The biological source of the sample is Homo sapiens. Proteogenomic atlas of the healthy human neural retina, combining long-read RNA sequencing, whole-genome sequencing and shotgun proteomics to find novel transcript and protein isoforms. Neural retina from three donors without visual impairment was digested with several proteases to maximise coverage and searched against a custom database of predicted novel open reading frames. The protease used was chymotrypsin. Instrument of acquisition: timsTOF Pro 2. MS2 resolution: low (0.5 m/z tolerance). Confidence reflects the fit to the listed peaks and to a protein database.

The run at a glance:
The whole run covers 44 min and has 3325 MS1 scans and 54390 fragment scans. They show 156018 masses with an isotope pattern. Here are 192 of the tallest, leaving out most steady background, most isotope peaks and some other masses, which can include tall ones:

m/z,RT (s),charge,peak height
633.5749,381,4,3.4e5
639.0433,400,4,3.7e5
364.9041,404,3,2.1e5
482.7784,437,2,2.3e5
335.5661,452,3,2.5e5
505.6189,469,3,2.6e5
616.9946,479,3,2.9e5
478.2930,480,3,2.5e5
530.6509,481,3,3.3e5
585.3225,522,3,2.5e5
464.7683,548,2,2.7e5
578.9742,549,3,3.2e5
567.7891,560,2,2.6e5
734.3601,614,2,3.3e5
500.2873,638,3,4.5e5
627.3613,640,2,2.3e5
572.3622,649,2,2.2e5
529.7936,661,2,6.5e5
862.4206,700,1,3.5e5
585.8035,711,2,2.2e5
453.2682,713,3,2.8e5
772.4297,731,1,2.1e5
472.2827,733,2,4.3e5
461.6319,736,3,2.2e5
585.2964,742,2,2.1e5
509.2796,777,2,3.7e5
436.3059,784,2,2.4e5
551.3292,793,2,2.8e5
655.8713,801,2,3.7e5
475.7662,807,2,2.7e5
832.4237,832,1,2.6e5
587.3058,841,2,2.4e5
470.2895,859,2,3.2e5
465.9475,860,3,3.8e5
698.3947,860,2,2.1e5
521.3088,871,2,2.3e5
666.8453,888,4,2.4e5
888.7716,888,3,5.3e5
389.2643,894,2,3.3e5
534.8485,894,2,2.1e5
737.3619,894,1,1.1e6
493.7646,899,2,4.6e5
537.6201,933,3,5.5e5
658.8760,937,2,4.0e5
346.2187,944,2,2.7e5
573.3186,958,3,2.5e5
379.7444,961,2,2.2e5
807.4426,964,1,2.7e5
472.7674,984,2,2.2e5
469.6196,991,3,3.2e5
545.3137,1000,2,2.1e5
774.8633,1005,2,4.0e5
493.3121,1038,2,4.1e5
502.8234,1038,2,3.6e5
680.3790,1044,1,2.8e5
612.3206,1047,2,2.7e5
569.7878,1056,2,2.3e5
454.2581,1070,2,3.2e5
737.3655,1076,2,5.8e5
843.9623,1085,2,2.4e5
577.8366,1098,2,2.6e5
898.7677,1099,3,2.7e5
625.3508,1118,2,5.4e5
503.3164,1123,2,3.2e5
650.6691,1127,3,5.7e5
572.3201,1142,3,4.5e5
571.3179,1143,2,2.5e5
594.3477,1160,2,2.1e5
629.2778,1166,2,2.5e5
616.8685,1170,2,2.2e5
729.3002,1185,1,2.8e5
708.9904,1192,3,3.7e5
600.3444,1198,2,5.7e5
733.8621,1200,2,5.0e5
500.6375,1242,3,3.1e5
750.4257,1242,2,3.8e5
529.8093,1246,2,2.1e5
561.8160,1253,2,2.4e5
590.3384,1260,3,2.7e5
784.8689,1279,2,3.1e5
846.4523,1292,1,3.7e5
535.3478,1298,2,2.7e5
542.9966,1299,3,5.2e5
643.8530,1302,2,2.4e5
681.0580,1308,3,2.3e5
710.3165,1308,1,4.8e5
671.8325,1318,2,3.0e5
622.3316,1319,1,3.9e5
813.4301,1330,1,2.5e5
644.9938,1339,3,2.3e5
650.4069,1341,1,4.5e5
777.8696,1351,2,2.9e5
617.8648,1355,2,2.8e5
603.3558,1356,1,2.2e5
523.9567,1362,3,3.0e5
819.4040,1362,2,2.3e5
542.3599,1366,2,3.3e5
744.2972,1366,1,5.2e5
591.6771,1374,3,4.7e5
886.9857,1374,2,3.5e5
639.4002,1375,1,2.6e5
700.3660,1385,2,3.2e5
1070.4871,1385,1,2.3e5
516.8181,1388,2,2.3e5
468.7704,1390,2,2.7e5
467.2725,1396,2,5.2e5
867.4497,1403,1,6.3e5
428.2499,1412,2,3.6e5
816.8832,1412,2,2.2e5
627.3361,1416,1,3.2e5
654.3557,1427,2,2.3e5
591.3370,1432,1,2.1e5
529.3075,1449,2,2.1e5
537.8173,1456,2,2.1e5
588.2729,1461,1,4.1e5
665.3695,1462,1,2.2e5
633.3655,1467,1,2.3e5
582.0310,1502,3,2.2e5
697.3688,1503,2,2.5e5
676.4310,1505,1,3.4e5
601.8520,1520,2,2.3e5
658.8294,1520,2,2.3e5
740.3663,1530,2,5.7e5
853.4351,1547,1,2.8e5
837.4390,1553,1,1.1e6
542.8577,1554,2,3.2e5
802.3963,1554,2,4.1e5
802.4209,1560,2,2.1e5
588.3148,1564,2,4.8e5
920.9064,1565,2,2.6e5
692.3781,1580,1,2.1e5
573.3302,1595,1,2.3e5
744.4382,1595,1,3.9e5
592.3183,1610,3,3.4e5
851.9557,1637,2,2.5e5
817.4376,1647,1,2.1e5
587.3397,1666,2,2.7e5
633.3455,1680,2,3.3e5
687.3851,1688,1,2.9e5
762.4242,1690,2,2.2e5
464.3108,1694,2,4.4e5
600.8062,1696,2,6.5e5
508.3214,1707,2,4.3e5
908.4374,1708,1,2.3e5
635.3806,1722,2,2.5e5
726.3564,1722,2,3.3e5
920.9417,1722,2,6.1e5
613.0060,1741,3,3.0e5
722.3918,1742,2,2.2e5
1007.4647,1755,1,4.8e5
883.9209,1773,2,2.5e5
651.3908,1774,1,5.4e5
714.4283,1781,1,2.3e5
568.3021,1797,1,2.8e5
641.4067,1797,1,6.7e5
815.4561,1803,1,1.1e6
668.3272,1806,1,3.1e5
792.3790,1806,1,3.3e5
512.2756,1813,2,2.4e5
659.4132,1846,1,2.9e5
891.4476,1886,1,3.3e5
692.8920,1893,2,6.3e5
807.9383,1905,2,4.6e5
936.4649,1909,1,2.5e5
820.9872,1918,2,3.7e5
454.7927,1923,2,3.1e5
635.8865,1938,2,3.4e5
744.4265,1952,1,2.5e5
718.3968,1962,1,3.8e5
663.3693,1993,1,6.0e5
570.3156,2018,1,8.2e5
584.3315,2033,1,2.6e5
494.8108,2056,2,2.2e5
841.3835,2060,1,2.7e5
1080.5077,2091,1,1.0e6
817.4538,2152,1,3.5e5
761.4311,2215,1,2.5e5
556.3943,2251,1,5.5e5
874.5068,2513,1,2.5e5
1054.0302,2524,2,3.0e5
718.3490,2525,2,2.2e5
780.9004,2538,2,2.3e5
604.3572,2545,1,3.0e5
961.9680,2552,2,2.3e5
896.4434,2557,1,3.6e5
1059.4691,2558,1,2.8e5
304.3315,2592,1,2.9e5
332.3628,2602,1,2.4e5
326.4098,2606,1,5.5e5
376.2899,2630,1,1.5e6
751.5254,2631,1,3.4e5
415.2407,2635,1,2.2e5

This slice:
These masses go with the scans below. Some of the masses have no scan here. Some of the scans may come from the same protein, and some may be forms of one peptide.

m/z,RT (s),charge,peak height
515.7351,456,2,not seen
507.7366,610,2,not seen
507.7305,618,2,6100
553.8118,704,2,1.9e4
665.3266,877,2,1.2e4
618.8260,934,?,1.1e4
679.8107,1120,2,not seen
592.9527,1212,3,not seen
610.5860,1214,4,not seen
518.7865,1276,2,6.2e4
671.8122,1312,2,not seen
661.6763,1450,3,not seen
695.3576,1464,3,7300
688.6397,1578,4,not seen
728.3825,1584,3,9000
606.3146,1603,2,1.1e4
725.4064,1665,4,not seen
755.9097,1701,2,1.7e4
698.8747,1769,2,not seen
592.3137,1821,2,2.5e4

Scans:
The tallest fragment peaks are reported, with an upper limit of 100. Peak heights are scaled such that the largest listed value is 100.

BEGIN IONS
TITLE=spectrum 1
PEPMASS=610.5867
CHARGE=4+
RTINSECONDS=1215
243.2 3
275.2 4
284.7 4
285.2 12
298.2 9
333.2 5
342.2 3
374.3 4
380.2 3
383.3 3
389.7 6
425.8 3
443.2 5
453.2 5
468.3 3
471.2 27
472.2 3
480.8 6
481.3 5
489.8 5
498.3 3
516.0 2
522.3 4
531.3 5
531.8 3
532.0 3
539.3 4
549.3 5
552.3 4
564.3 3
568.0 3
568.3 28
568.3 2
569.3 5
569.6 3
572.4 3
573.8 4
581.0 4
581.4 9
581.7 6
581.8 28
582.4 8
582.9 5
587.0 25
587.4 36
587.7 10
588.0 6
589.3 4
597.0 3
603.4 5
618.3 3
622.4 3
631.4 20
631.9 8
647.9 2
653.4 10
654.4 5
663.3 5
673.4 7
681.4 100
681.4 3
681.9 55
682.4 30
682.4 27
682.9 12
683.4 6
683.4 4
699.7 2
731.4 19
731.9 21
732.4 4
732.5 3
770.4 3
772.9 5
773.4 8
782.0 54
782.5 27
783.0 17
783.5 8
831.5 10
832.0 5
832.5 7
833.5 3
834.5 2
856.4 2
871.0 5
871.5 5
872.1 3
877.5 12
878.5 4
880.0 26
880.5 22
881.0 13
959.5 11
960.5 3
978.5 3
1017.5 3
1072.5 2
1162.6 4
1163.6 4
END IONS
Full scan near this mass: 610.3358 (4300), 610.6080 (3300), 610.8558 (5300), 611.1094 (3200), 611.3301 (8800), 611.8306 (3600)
Suggested sequence: FHGEPIPVTVTVTNNTEKTVKK (confidence 0.99)
Source protein: S-arrestin (SAG, P10523)
Labelled peaks:
m/z 681.4: b6
m/z 681.9: y12++
m/z 782.0: y14++
m/z 587.4: y16+++
m/z 581.8: y10++
m/z 568.3: b5
m/z 471.2: b4
m/z 880.0: y16++
m/z 631.4: y11++
m/z 731.4: y13++
m/z 877.5: b8
m/z 285.2: b2
m/z 653.4: a6
m/z 831.5: y15++
m/z 663.3: b6-H2O
m/z 603.4: y5
m/z 453.2: b4-H2O
m/z 878.5: b8 isotope
m/z 1162.6: y10
m/z 275.2: y2
m/z 374.3: y3
m/z 472.2: b4 isotope
m/z 342.2: b3
m/z 978.5: b9

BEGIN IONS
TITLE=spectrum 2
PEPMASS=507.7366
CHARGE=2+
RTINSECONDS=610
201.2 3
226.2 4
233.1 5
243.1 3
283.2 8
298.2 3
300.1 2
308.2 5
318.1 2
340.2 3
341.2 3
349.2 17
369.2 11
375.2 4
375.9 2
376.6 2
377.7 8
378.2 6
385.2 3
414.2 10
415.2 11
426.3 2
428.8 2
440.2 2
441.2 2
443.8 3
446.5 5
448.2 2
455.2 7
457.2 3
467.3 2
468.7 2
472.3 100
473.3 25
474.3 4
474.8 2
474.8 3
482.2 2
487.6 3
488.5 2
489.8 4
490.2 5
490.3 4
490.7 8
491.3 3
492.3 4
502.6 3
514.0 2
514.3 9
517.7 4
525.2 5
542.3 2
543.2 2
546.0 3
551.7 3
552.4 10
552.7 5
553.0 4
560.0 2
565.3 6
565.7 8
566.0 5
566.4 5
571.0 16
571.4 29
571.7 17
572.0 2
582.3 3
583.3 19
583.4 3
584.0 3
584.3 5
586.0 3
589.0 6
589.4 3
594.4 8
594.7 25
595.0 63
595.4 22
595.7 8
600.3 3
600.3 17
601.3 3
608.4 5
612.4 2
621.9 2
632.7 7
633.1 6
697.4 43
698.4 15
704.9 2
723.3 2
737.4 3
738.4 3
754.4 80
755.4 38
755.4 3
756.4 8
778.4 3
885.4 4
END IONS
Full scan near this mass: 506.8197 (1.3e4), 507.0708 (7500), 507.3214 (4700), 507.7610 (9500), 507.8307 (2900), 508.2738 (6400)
Suggested sequence: EMGPQPRAE (confidence 0.99)
Source protein: S-arrestin (SAG, P10523)
Labelled peaks:
m/z 472.3: y4
m/z 754.4: y7
m/z 697.4: y6
m/z 755.4: y7 isotope
m/z 473.3: y4 isotope
m/z 583.3: y5-NH3
m/z 349.2: y6++
m/z 600.3: y5
m/z 698.4: y6 isotope
m/z 415.2: b4
m/z 377.7: y7++
m/z 455.2: y4-NH3
m/z 525.2: b5-H2O
m/z 233.1: a2
m/z 375.2: y3
m/z 885.4: y8
m/z 601.3: y5 isotope
m/z 778.4: b7-H2O
m/z 582.3: y5-H2O
m/z 737.4: y7-NH3
m/z 243.1: b2-H2O
m/z 201.2: y2-H2O
m/z 318.1: b3
m/z 300.1: b3-H2O
m/z 543.2: b5

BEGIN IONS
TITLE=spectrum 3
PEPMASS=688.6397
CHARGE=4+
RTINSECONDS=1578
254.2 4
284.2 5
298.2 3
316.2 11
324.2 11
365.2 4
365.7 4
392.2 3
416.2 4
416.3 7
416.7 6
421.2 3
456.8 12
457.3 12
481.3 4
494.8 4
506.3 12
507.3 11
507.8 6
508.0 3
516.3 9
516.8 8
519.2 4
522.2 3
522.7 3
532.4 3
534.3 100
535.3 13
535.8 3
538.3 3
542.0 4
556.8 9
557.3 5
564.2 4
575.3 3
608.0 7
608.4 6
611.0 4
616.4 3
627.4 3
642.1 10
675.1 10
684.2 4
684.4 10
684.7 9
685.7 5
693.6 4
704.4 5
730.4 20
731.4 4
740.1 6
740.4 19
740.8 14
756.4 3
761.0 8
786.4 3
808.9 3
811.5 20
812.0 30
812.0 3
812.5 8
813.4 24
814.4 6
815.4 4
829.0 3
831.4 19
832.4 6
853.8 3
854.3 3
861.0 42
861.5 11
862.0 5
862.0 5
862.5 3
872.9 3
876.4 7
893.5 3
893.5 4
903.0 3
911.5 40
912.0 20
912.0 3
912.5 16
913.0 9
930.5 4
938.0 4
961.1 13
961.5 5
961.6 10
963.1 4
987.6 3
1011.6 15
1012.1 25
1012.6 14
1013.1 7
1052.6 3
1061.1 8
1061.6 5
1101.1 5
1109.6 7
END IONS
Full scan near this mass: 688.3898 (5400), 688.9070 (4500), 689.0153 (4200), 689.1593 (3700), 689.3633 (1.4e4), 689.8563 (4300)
Suggested sequence: HGEPIPVTVTVTNNTEKTVKKIKAF (confidence 0.99)
Source protein: S-arrestin (SAG, P10523)
Labelled peaks:
m/z 534.3: b5
m/z 861.0: y15++
m/z 911.5: y16++
m/z 1012.1: y18++
m/z 813.4: b8-H2O
m/z 730.4: b7 or b14++
m/z 811.5: y14++
m/z 740.4: y20+++
m/z 831.4: b8
m/z 535.3: b5 isotope
m/z 961.1: y17++
m/z 506.3: a5
m/z 324.2: b3
m/z 316.2: b6++
m/z 684.4: parent-H2O++++
m/z 675.1: y18+++
m/z 516.3: b5-H2O or b10++
m/z 1061.1: y19++
m/z 832.4: b8 isotope
m/z 814.4: b8-H2O isotope
m/z 365.2: y3
m/z 930.5: b9
m/z 421.2: b4

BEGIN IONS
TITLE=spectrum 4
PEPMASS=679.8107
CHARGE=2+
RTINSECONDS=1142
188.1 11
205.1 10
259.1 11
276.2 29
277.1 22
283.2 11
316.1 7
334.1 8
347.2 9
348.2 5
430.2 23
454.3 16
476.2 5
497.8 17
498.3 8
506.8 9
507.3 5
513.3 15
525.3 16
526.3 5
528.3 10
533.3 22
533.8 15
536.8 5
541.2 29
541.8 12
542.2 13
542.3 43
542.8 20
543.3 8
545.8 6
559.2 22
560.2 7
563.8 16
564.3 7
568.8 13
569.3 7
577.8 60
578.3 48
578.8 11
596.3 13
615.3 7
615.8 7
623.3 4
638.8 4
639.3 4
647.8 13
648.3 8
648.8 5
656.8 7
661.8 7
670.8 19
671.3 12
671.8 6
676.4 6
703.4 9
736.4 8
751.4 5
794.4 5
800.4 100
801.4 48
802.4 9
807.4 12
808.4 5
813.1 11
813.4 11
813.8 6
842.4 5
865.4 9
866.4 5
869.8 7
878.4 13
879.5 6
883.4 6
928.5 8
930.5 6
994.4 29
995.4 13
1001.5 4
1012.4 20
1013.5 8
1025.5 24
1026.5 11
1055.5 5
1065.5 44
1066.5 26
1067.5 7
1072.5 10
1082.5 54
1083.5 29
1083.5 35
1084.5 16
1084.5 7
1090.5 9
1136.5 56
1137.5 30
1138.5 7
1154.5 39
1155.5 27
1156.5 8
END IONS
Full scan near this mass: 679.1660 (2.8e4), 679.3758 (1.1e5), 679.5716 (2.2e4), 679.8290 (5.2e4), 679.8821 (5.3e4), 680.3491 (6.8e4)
Suggested sequence: EM[Oxidation]GPQPRAEAAW (confidence 0.99)
Source protein: S-arrestin (SAG, P10523)
Labelled peaks:
m/z 800.4: y7
m/z 577.8: b11++
m/z 1136.5: b11-H2O
m/z 1082.5: y10
m/z 801.4: y7 isotope
m/z 1065.5: b10-H2O or y10-NH3
m/z 1154.5: b11
m/z 994.4: b9-H2O
m/z 276.2: y2
m/z 541.2: b5-H2O
m/z 1155.5: b11 isotope
m/z 1025.5: y9
m/z 559.2: b5
m/z 277.1: b2
m/z 1012.4: b9
m/z 670.8: parent-H2O++
m/z 513.3: y9++
m/z 541.8: y10++
m/z 259.1: b2-H2O
m/z 1026.5: y9 isotope
m/z 205.1: y1
m/z 703.4: y6
m/z 347.2: y3
m/z 865.4: b8-H2O
m/z 334.1: b3
m/z 1013.5: b9 isotope
m/z 928.5: y8
m/z 316.1: b3-H2O
m/z 615.3: y11++
m/z 560.2: b5 isotope
m/z 883.4: b8
m/z 794.4: b7-H2O
m/z 476.2: y4
m/z 1055.5: a10
m/z 639.3: b6-NH3

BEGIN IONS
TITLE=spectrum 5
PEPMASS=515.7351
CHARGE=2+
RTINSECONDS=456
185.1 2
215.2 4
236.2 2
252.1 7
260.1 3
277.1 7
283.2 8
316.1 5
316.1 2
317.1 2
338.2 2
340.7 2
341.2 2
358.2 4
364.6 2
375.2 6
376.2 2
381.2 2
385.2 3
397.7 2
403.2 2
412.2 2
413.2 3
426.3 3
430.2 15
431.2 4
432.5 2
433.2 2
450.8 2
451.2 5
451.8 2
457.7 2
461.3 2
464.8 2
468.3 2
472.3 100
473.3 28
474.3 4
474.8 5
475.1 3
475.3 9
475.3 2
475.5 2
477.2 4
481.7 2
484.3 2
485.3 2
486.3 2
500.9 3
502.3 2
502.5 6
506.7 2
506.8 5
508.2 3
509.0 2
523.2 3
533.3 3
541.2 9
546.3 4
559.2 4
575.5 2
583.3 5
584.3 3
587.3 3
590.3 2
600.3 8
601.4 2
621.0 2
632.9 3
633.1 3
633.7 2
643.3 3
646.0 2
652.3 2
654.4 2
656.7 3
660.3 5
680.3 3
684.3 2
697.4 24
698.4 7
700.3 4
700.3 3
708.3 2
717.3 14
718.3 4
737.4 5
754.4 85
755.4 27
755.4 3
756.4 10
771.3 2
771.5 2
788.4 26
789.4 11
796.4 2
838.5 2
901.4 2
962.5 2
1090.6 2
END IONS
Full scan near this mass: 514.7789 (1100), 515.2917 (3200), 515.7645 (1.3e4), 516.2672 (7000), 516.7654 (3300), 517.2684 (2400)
Relative to scan 2, this peptide measures about 16.00 Da heavier. The peaks in common include scan 2's y3, y4, y5, y6 and y7. Moved by the same mass: that scan's b4 to 431.2, b5 to 559.2.
Suggested sequence: EM[Oxidation]GPQPRAE (confidence 0.99)
Source protein: S-arrestin (SAG, P10523)
Labelled peaks:
m/z 472.3: y4
m/z 754.4: y7
m/z 473.3: y4 isotope
m/z 755.4: y7 isotope
m/z 697.4: y6
m/z 541.2: b5-H2O
m/z 600.3: y5
m/z 698.4: y6 isotope
m/z 277.1: b2
m/z 375.2: y3
m/z 737.4: y7-NH3
m/z 583.3: y5-NH3
m/z 316.1: b3-H2O
m/z 559.2: b5
m/z 358.2: y3-NH3
m/z 431.2: b4
m/z 680.3: y6-NH3
m/z 413.2: b4-H2O
m/z 376.2: y3 isotope
m/z 601.4: y5 isotope

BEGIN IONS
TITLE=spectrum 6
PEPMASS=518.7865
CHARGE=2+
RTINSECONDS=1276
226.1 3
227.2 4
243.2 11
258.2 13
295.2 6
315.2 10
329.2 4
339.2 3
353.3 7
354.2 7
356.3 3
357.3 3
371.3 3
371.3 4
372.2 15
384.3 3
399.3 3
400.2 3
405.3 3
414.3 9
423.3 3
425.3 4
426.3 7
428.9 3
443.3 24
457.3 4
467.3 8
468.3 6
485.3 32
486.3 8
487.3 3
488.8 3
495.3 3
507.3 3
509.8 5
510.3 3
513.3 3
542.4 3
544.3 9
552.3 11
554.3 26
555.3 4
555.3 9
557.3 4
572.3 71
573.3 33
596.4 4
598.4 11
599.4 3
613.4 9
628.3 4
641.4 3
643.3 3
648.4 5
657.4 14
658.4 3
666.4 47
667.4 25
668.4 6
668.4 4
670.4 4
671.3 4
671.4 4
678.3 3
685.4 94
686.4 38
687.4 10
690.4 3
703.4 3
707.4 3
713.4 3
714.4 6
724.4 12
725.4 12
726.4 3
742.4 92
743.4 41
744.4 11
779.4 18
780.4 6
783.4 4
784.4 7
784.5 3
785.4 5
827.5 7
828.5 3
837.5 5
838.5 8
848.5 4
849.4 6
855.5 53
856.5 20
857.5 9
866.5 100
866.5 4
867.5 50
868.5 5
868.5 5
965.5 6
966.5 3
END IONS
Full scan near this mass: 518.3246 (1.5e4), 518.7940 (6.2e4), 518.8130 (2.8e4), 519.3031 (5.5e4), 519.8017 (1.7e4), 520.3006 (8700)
Suggested sequence: AVSLNKEIY (confidence 0.99)
Source protein: S-arrestin (SAG, P10523)
Labelled peaks:
m/z 866.5: y7
m/z 742.4: b7
m/z 855.5: b8
m/z 666.4: y5
m/z 743.4: b7 isotope
m/z 485.3: b5
m/z 667.4: y5 isotope
m/z 856.5: b8 isotope
m/z 779.4: y6
m/z 258.2: b3
m/z 725.4: b7-NH3
m/z 724.4: b7-H2O
m/z 552.3: y4
m/z 613.4: b6
m/z 838.5: b8-NH3
m/z 467.3: b5-H2O
m/z 486.3: b5 isotope
m/z 353.3: b4-H2O
m/z 849.4: y7-NH3
m/z 780.4: y6 isotope
m/z 965.5: y8
m/z 295.2: y2
m/z 837.5: b8-H2O
m/z 648.4: y5-H2O
m/z 848.5: y7-H2O
m/z 596.4: b6-NH3
m/z 371.3: b4
m/z 726.4: b7-NH3 isotope
m/z 966.5: y8 isotope

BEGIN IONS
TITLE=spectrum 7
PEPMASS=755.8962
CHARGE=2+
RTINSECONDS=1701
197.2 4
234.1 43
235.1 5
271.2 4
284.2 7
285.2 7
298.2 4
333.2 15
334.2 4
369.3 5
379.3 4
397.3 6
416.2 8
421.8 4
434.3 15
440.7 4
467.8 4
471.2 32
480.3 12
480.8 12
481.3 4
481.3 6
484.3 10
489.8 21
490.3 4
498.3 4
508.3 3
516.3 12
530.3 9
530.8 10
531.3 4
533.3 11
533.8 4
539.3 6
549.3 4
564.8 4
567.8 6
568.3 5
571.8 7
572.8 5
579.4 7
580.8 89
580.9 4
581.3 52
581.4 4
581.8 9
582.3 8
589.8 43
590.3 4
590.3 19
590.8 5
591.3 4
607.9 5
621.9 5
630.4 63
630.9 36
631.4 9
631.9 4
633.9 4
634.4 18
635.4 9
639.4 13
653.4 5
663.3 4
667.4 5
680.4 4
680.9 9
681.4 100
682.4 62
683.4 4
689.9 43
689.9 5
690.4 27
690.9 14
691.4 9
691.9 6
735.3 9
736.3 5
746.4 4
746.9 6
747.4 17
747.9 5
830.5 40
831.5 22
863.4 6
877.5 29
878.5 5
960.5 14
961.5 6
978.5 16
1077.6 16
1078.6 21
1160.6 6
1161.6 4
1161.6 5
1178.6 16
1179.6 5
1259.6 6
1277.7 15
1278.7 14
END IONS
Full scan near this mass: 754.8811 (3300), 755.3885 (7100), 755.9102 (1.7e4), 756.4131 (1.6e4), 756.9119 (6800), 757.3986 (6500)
Against scan 1, this peptide measures about 928.54 Da lighter. Shared peaks include that scan's b2, b4, b5, b6, b8 and b9. Shifted by that mass: scan 1's y10 to 234.1 (y2 here).
Suggested sequence: FHGEPIPVTVTVTN (confidence 0.99)
Source protein: S-arrestin (SAG, P10523)
Labelled peaks:
m/z 681.4: b6
m/z 689.9: b13++
m/z 234.1: y2
m/z 589.8: b11++
m/z 830.5: y8
m/z 471.2: b4
m/z 877.5: b8
m/z 831.5: y8 isotope
m/z 489.8: b9++
m/z 634.4: y6
m/z 978.5: b9
m/z 1077.6: b10
m/z 1178.6: b11
m/z 333.2: y3
m/z 1277.7: b12
m/z 434.3: y4
m/z 960.5: b9-H2O
m/z 1278.7: b12 isotope
m/z 639.4: b12++
m/z 516.3: y5-NH3
m/z 533.3: y5
m/z 635.4: y6 isotope
m/z 416.2: y4-H2O
m/z 285.2: b2
m/z 1160.6: b11-H2O
m/z 746.9: parent-H2O++
m/z 1259.6: b12-H2O
m/z 961.5: b9-H2O isotope
m/z 878.5: b8 isotope
m/z 568.3: b5
m/z 653.4: a6
m/z 1179.6: b11 isotope
m/z 663.3: b6-H2O
m/z 1161.6: b11-H2O isotope

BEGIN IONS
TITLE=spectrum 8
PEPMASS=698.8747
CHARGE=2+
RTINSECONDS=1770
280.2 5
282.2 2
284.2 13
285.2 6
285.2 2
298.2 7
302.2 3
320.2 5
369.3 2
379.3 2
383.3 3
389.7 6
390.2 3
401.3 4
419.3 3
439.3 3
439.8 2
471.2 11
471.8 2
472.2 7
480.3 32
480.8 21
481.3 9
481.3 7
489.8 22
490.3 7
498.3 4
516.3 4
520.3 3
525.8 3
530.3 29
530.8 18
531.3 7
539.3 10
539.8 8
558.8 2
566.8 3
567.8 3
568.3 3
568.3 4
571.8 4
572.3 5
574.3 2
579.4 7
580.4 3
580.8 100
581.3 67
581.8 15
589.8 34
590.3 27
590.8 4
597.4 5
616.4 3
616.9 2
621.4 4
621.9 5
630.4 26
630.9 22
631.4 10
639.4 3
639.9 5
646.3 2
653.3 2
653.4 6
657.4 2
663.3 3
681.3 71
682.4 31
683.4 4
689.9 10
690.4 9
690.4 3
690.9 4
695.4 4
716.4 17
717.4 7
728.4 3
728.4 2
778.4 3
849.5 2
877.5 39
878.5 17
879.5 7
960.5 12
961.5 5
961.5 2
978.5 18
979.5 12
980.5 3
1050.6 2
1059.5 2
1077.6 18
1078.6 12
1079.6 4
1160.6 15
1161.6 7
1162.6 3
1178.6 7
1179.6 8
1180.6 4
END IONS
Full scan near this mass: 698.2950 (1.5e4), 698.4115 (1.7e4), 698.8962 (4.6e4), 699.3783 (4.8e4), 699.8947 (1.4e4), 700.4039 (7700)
Relative to scan 7, this peptide measures about 114.04 Da lighter. Recurring here: that scan's b5, b6, b8, b9, b9++, b10, b11 and b11++. Shifted by that mass: scan 7's y4 to 320.2 (y3 here), y5 to 419.3 (y4 here), y6 to 520.3 (y5 here), y8 to 716.4 (y7 here).
Suggested sequence: FHGEPIPVTVTVT (confidence 0.99)
Source protein: S-arrestin (SAG, P10523)
Labelled peaks:
m/z 681.3: b6
m/z 877.5: b8
m/z 589.8: b11++
m/z 682.4: b6 isotope
m/z 489.8: b9++
m/z 1077.6: b10
m/z 978.5: b9
m/z 716.4: y7
m/z 878.5: b8 isotope
m/z 1160.6: b11-H2O
m/z 960.5: b9-H2O
m/z 979.5: b9 isotope
m/z 1078.6: b10 isotope
m/z 471.2: b4
m/z 689.9: parent-H2O++
m/z 539.3: b10++
m/z 1161.6: b11-H2O isotope
m/z 1178.6: b11
m/z 717.4: y7 isotope
m/z 285.2: b2
m/z 653.4: a6
m/z 320.2: y3
m/z 961.5: b9-H2O isotope
m/z 401.3: y4-H2O
m/z 568.3: b5
m/z 302.2: y3-H2O
m/z 778.4: b7
m/z 520.3: y5
m/z 419.3: y4
m/z 663.3: b6-H2O
m/z 849.5: a8
m/z 1059.5: b10-H2O

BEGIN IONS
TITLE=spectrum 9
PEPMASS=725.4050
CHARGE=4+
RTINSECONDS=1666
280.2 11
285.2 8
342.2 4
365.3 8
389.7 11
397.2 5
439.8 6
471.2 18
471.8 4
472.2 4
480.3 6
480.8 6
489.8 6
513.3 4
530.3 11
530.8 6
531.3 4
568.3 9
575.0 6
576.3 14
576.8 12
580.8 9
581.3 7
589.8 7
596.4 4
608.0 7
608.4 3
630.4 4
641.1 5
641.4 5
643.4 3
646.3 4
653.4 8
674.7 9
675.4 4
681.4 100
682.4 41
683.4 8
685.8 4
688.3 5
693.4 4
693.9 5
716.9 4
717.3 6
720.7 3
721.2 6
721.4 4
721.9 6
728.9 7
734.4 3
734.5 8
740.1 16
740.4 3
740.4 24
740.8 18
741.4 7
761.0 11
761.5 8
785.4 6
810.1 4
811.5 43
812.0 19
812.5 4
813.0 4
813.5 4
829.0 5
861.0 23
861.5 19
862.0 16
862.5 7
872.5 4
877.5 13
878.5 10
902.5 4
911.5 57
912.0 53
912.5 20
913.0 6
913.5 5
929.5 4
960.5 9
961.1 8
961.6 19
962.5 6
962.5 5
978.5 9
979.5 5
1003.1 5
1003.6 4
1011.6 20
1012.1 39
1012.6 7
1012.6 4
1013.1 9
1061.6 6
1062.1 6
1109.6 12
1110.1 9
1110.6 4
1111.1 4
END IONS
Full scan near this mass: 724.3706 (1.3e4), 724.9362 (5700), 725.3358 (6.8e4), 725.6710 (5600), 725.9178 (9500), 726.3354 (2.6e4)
Compared with scan 3, this peptide measures about 147.06 Da heavier. Recurring here: that scan's y3, y14++, y15++, y16++, y17++, y18++ and y20+++. Shifted by that mass, divided by the ion's charge: scan 3's b3 to 471.2 (b4 here), b4 to 568.3 (b5 here), b5 to 681.4 (b6 here), b6++ to 389.7 (b7++ here), b8 to 978.5 (b9 here).
Suggested sequence: FHGEPIPVTVTVTNNTEKTVKKIKAF (confidence 0.99)
Source protein: S-arrestin (SAG, P10523)
Labelled peaks:
m/z 681.4: b6
m/z 911.5: y16++
m/z 811.5: y14++
m/z 682.4: b6 isotope
m/z 1012.1: y18++
m/z 740.4: y20+++
m/z 861.0: y15++
m/z 471.2: b4
m/z 877.5: b8
m/z 1109.6: y20++
m/z 389.7: b7++
m/z 761.0: y13++
m/z 568.3: b5
m/z 960.5: b9-H2O
m/z 978.5: b9
m/z 961.1: y17++
m/z 734.5: y6
m/z 365.3: y3
m/z 285.2: b2
m/z 979.5: b9 isotope
m/z 342.2: b3

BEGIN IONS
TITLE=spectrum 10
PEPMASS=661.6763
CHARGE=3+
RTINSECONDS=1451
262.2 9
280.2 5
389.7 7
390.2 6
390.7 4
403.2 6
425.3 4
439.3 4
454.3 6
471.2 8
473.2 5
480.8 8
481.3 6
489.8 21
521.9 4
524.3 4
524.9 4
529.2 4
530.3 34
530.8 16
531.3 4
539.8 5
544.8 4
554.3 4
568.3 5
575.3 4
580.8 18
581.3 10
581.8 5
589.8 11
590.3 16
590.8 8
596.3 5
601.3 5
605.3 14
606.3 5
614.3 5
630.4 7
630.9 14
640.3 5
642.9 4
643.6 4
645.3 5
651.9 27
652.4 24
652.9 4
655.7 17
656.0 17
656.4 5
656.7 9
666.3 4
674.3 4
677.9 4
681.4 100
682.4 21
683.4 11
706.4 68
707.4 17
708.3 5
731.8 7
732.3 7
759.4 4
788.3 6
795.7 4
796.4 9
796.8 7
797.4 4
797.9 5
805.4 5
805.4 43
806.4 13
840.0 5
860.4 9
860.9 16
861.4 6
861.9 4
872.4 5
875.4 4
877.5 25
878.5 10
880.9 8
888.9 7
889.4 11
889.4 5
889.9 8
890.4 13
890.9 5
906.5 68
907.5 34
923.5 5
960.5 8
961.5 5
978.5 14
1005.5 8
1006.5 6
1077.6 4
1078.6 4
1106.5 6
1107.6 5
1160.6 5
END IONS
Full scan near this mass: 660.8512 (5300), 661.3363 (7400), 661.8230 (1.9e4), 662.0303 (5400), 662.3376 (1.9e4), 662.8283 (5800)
Compared with scan 1, this peptide measures about 456.31 Da lighter. Recurring here: scan 1's b4, b5, b6, b8 and b9. Moved by the same mass, divided by the ion's charge: that scan's y10 to 706.4 (y6 here), y16++ to 651.9 (y12++ here).
Suggested sequence: FHGEPIPVTVTVTNNTEK (confidence 0.99)
Source protein: S-arrestin (SAG, P10523)
Labelled peaks:
m/z 681.4: b6
m/z 906.5: y8
m/z 706.4: y6
m/z 805.4: y7
m/z 530.3: b10-H2O++
m/z 907.5: y8 isotope
m/z 651.9: y12++
m/z 877.5: b8
m/z 489.8: b9++
m/z 682.4: b6 isotope
m/z 580.8: b11-H2O++
m/z 655.7: parent-H2O+++
m/z 707.4: y6 isotope
m/z 605.3: y5
m/z 978.5: b9
m/z 806.4: y7 isotope
m/z 889.4: y8-NH3
m/z 589.8: b11++
m/z 878.5: b8 isotope
m/z 480.8: b9-H2O++
m/z 1005.5: y9
m/z 471.2: b4
m/z 960.5: b9-H2O
m/z 1006.5: y9 isotope
m/z 788.3: y7-NH3
m/z 1106.5: y10
m/z 568.3: b5
m/z 1160.6: b11-H2O
m/z 473.2: y4-H2O
m/z 606.3: y5 isotope
m/z 961.5: b9-H2O isotope
m/z 1077.6: b10

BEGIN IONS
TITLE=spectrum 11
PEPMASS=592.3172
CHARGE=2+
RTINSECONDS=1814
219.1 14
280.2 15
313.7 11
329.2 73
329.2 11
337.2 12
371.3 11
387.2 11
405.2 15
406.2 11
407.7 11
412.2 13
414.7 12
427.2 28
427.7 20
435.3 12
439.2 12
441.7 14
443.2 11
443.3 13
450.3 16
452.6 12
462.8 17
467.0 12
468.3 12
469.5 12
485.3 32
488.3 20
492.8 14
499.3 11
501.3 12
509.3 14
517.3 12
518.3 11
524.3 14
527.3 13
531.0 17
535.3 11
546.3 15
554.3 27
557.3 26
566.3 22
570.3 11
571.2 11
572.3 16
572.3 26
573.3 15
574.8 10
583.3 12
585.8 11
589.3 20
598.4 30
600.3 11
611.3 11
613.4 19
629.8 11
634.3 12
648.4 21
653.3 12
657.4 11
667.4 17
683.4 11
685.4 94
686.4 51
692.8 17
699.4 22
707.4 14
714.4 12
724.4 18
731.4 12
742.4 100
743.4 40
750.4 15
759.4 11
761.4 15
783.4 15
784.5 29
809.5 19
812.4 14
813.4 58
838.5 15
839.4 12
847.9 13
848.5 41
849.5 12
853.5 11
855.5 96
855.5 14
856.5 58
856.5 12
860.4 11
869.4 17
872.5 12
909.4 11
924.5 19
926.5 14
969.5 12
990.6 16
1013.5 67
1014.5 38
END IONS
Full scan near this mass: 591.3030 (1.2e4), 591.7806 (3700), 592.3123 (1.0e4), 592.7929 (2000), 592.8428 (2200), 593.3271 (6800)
Relative to scan 6, the neutral mass is about 147.06 Da heavier. Recurring here: that scan's b4, b5, b6, b7 and b8. Shifted by that mass: that scan's y4 to 699.4 (y5 here), y5 to 813.4 (y6 here), y6 to 926.5 (y7 here), y7 to 1013.5 (y8 here).
Suggested sequence: AVSLNKEIYF (confidence 0.99)
Source protein: S-arrestin (SAG, P10523)
Labelled peaks:
m/z 742.4: b7
m/z 855.5: b8
m/z 329.2: y2
m/z 1013.5: y8
m/z 813.4: y6
m/z 743.4: b7 isotope
m/z 1014.5: y8 isotope
m/z 485.3: b5
m/z 699.4: y5
m/z 613.4: b6
m/z 724.4: b7-H2O
m/z 838.5: b8-NH3
m/z 926.5: y7
m/z 468.3: b5-NH3
m/z 583.3: parent-H2O++
m/z 571.2: y4
m/z 371.3: b4

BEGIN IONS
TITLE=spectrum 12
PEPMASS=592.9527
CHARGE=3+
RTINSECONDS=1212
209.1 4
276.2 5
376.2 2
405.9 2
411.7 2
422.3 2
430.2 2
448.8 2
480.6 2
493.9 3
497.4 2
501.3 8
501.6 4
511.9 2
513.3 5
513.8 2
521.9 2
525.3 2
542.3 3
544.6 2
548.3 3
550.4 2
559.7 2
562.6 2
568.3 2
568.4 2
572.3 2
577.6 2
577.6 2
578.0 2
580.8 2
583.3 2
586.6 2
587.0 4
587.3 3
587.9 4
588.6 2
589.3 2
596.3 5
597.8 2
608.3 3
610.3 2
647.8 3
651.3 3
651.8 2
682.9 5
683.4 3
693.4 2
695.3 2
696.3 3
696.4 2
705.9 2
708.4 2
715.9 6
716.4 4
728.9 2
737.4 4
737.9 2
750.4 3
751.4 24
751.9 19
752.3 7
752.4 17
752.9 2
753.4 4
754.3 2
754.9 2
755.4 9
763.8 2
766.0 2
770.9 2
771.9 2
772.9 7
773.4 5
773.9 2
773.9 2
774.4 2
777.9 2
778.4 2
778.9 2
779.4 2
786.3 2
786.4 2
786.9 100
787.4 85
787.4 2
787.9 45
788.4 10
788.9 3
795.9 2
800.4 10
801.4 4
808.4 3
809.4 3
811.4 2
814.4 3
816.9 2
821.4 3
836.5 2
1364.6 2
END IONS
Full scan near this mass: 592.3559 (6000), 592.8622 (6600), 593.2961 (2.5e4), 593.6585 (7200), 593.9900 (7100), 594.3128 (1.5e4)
Relative to scan 4, the neutral mass is about 418.23 Da heavier. Recurring here: scan 4's y2, y7 and y9++. Moved by the same mass, divided by the ion's charge: that scan's b2 to 695.3 (b6 here), b11++ to 786.9 (b15++ here).
Suggested sequence: HAPLEM[Oxidation]GPQPRAEAAW (confidence 0.99)
Source protein: S-arrestin (SAG, P10523)
Labelled peaks:
m/z 786.9: b15++
m/z 751.4: b14++
m/z 800.4: y7
m/z 715.9: b13++
m/z 276.2: y2
m/z 513.3: y9++
m/z 209.1: b2
m/z 801.4: y7 isotope
m/z 548.3: b5
m/z 651.3: b12++
m/z 695.3: b6

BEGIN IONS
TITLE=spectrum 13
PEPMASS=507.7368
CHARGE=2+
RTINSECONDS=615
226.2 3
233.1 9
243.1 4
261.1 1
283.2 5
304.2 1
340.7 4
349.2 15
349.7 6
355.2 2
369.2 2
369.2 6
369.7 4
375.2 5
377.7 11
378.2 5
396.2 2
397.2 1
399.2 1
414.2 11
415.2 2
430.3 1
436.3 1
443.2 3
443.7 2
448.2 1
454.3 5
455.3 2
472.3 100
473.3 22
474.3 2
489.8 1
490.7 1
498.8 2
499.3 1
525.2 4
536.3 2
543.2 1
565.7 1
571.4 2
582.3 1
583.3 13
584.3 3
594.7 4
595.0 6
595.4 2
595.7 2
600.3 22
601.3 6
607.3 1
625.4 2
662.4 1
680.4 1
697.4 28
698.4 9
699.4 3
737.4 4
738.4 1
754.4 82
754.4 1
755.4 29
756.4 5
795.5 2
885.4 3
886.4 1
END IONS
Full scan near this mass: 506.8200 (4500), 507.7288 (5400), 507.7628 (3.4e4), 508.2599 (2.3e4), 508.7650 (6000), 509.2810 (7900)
The same precursor as scan 2 and at about the same time. Recurring here: scan 2's y3, y4, y5, y6, y6++, y7, y7++ and y8.
Suggested sequence: EMGPQPRAE (confidence 0.99)
Source protein: S-arrestin (SAG, P10523)
Labelled peaks:
m/z 472.3: y4
m/z 754.4: y7
m/z 697.4: y6
m/z 473.3: y4 isotope
m/z 600.3: y5
m/z 349.2: y6++
m/z 583.3: y5-NH3
m/z 377.7: y7++
m/z 698.4: y6 isotope
m/z 233.1: a2
m/z 601.3: y5 isotope
m/z 375.2: y3
m/z 454.3: y4-H2O
m/z 243.1: b2-H2O
m/z 737.4: y7-NH3
m/z 525.2: b5-H2O
m/z 584.3: y5-NH3 isotope
m/z 885.4: y8
m/z 443.2: y8++
m/z 415.2: b4
m/z 886.4: y8 isotope
m/z 738.4: y7-NH3 isotope

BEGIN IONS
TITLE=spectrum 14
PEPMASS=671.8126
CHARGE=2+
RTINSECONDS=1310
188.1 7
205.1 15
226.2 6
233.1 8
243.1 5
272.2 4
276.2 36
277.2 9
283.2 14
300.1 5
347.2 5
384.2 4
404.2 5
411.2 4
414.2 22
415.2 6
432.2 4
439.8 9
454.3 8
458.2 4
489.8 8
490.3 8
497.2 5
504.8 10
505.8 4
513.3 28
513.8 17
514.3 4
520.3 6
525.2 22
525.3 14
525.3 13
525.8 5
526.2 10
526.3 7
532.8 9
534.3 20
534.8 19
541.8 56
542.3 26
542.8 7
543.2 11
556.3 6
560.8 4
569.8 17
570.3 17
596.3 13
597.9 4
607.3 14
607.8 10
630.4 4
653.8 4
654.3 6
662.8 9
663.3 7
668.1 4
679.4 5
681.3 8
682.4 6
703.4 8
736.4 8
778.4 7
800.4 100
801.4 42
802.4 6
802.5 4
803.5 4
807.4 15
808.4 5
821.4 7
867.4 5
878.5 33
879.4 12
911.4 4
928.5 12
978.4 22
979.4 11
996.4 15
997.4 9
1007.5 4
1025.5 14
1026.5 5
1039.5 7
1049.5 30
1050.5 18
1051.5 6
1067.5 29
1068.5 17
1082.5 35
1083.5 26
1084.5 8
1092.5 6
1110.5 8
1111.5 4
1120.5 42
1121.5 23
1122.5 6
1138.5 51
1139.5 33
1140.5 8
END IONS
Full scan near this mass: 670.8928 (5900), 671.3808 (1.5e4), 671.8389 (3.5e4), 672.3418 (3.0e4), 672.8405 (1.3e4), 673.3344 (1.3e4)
Compared with scan 4, this peptide measures about 16.00 Da lighter. Recurring here: scan 4's y3, y6, y7, y8, y9, y9++, y10 and y10++. Moved by the same mass, divided by the ion's charge: scan 4's b5 to 543.2, b8 to 867.4, b9 to 996.4, b11 to 1138.5, b11++ to 569.8.
Suggested sequence: EMGPQPRAEAAW (confidence 0.99)
Source protein: S-arrestin (SAG, P10523)
Labelled peaks:
m/z 800.4: y7
m/z 541.8: y10++
m/z 1138.5: b11
m/z 1120.5: b11-H2O
m/z 801.4: y7 isotope
m/z 276.2: y2
m/z 1082.5: y10
m/z 1139.5: b11 isotope
m/z 1049.5: b10-H2O
m/z 1067.5: b10
m/z 513.3: y9++
m/z 1083.5: y10 isotope
m/z 525.2: b5-H2O
m/z 978.4: b9-H2O
m/z 534.3: b10++
m/z 569.8: b11++
m/z 1068.5: b10 isotope
m/z 996.4: b9
m/z 205.1: y1
m/z 607.3: y11++
m/z 1025.5: y9
m/z 928.5: y8
m/z 543.2: b5
m/z 662.8: parent-H2O++
m/z 997.4: b9 isotope
m/z 703.4: y6
m/z 233.1: a2
m/z 1110.5: a11
m/z 1039.5: a10
m/z 778.4: b7-H2O
m/z 243.1: b2-H2O
m/z 867.4: b8
m/z 1026.5: y9 isotope
m/z 300.1: b3-H2O
m/z 347.2: y3
m/z 1007.5: y9-H2O
m/z 911.4: y8-NH3
m/z 458.2: y4-H2O

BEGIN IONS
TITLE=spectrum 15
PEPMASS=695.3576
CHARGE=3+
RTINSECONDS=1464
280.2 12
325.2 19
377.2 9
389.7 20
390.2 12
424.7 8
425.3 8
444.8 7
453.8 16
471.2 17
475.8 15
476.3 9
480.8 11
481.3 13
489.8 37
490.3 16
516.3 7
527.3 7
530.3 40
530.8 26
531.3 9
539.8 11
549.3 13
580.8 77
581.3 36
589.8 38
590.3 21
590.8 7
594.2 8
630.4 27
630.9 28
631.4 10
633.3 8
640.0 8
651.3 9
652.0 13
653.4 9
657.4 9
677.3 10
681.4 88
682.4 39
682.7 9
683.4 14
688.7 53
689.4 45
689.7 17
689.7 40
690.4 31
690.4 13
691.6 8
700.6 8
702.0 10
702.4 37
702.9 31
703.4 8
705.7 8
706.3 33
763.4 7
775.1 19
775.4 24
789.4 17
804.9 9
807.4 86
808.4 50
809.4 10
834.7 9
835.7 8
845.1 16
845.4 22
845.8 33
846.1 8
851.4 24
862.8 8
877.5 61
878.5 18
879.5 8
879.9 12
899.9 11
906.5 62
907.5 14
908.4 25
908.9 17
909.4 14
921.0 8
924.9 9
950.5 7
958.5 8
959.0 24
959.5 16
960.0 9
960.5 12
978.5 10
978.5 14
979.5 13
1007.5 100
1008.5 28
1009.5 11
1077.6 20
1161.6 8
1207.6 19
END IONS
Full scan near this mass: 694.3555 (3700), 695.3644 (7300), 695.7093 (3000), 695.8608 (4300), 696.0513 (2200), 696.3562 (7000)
Against scan 10, the neutral mass is about 101.04 Da heavier. Recurring here: that scan's b4, b6, b8, b9, b9++, b10 and b11++. Moved by the same mass: that scan's y5 to 706.3 (y6 here), y6 to 807.4 (y7 here), y7 to 906.5 (y8 here), y8 to 1007.5 (y9 here), y10 to 1207.6 (y11 here).
Suggested sequence: FHGEPIPVTVTVTNNTEKT (confidence 0.99)
Source protein: S-arrestin (SAG, P10523)
Labelled peaks:
m/z 1007.5: y9
m/z 681.4: b6
m/z 807.4: y7
m/z 580.8: b11-H2O++
m/z 906.5: y8
m/z 877.5: b8
m/z 808.4: y7 isotope
m/z 530.3: b10-H2O++
m/z 682.4: b6 isotope
m/z 589.8: b11++
m/z 489.8: b9++
m/z 702.4: y13++
m/z 706.3: y6
m/z 1008.5: y9 isotope
m/z 630.4: b12-H2O++
m/z 389.7: b7++
m/z 1077.6: b10
m/z 1207.6: y11
m/z 878.5: b8 isotope
m/z 471.2: b4
m/z 789.4: y7-H2O
m/z 453.8: y8++
m/z 907.5: y8 isotope
m/z 978.5: b9
m/z 480.8: b9-H2O++
m/z 377.2: y3

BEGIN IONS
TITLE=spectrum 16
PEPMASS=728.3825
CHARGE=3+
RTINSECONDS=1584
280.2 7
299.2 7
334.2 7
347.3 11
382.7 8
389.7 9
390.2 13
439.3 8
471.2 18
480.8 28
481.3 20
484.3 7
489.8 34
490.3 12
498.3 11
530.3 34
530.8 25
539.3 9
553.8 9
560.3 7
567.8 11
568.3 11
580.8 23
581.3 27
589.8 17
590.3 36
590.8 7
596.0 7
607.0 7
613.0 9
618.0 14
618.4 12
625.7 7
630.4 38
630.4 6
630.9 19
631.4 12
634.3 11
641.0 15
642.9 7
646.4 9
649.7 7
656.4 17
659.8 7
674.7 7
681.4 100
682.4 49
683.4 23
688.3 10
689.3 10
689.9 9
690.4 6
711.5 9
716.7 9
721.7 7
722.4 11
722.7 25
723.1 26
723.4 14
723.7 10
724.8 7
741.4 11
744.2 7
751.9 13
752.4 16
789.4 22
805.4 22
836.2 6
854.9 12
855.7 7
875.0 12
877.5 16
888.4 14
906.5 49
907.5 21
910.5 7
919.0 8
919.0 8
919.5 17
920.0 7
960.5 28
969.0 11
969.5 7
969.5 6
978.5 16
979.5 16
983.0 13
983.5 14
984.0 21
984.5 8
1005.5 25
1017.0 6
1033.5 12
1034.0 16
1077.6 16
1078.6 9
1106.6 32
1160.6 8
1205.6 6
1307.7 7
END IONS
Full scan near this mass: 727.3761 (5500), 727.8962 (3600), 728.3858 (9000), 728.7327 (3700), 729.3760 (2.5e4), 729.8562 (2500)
Compared with scan 15, this peptide measures about 99.07 Da heavier. Recurring here: that scan's b4, b6, b7++, b8, b9, b9++, b10 and b11++. Moved by the same mass, divided by the ion's charge: scan 15's y6 to 805.4 (y7 here), y7 to 906.5 (y8 here), y8 to 1005.5 (y9 here), y9 to 1106.6 (y10 here), y13++ to 751.9 (y14++ here).
Suggested sequence: FHGEPIPVTVTVTNNTEKTV (confidence 0.99)
Source protein: S-arrestin (SAG, P10523)
Labelled peaks:
m/z 681.4: b6
m/z 682.4: b6 isotope
m/z 906.5: y8
m/z 630.4: b12-H2O++
m/z 530.3: b10-H2O++
m/z 489.8: b9++
m/z 1106.6: y10
m/z 960.5: b9-H2O
m/z 1005.5: y9
m/z 722.7: parent-H2O+++
m/z 580.8: b11-H2O++
m/z 805.4: y7
m/z 907.5: y8 isotope
m/z 471.2: b4
m/z 589.8: b11++
m/z 978.5: b9
m/z 1077.6: b10
m/z 1034.0: b19++
m/z 877.5: b8
m/z 888.4: y8-H2O
m/z 983.5: b18++
m/z 751.9: y14++
m/z 347.3: y3
m/z 568.3: b5
m/z 689.9: b13++
m/z 553.8: y10++
m/z 539.3: b10++
m/z 1078.6: b10 isotope
m/z 389.7: b7++
m/z 439.3: b8++
m/z 1160.6: b11-H2O
m/z 919.0: b17++
m/z 560.3: y5-NH3
m/z 1205.6: y11

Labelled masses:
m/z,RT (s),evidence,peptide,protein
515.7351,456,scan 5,EM[Oxidation]GPQPRAE,SAG
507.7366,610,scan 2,EMGPQPRAE,SAG
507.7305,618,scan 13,EMGPQPRAE,SAG
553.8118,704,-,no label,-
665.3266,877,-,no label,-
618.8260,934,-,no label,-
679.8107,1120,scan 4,EM[Oxidation]GPQPRAEAAW,SAG
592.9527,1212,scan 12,HAPLEM[Oxidation]GPQPRAEAAW,SAG
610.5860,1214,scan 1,FHGEPIPVTVTVTNNTEKTVKK,SAG
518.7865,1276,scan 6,AVSLNKEIY,SAG
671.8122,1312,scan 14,EMGPQPRAEAAW,SAG
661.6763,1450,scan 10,FHGEPIPVTVTVTNNTEK,SAG
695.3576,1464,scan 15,FHGEPIPVTVTVTNNTEKT,SAG
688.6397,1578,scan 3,HGEPIPVTVTVTNNTEKTVKKIKAF,SAG
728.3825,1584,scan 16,FHGEPIPVTVTVTNNTEKTV,SAG
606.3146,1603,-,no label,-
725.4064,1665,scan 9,FHGEPIPVTVTVTNNTEKTVKKIKAF,SAG
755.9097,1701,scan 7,FHGEPIPVTVTVTN,SAG
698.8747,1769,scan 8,FHGEPIPVTVTVT,SAG
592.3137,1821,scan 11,AVSLNKEIYF,SAG

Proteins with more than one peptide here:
- Scans 1, 2, 3, 4, 5, 6, 7, 8, 9, 10, 11, 12, 13, 14, 15 and 16: 13 peptides of S-arrestin (SAG, P10523). These scans cover residues 183-198 and 210-244 of its 405 residues.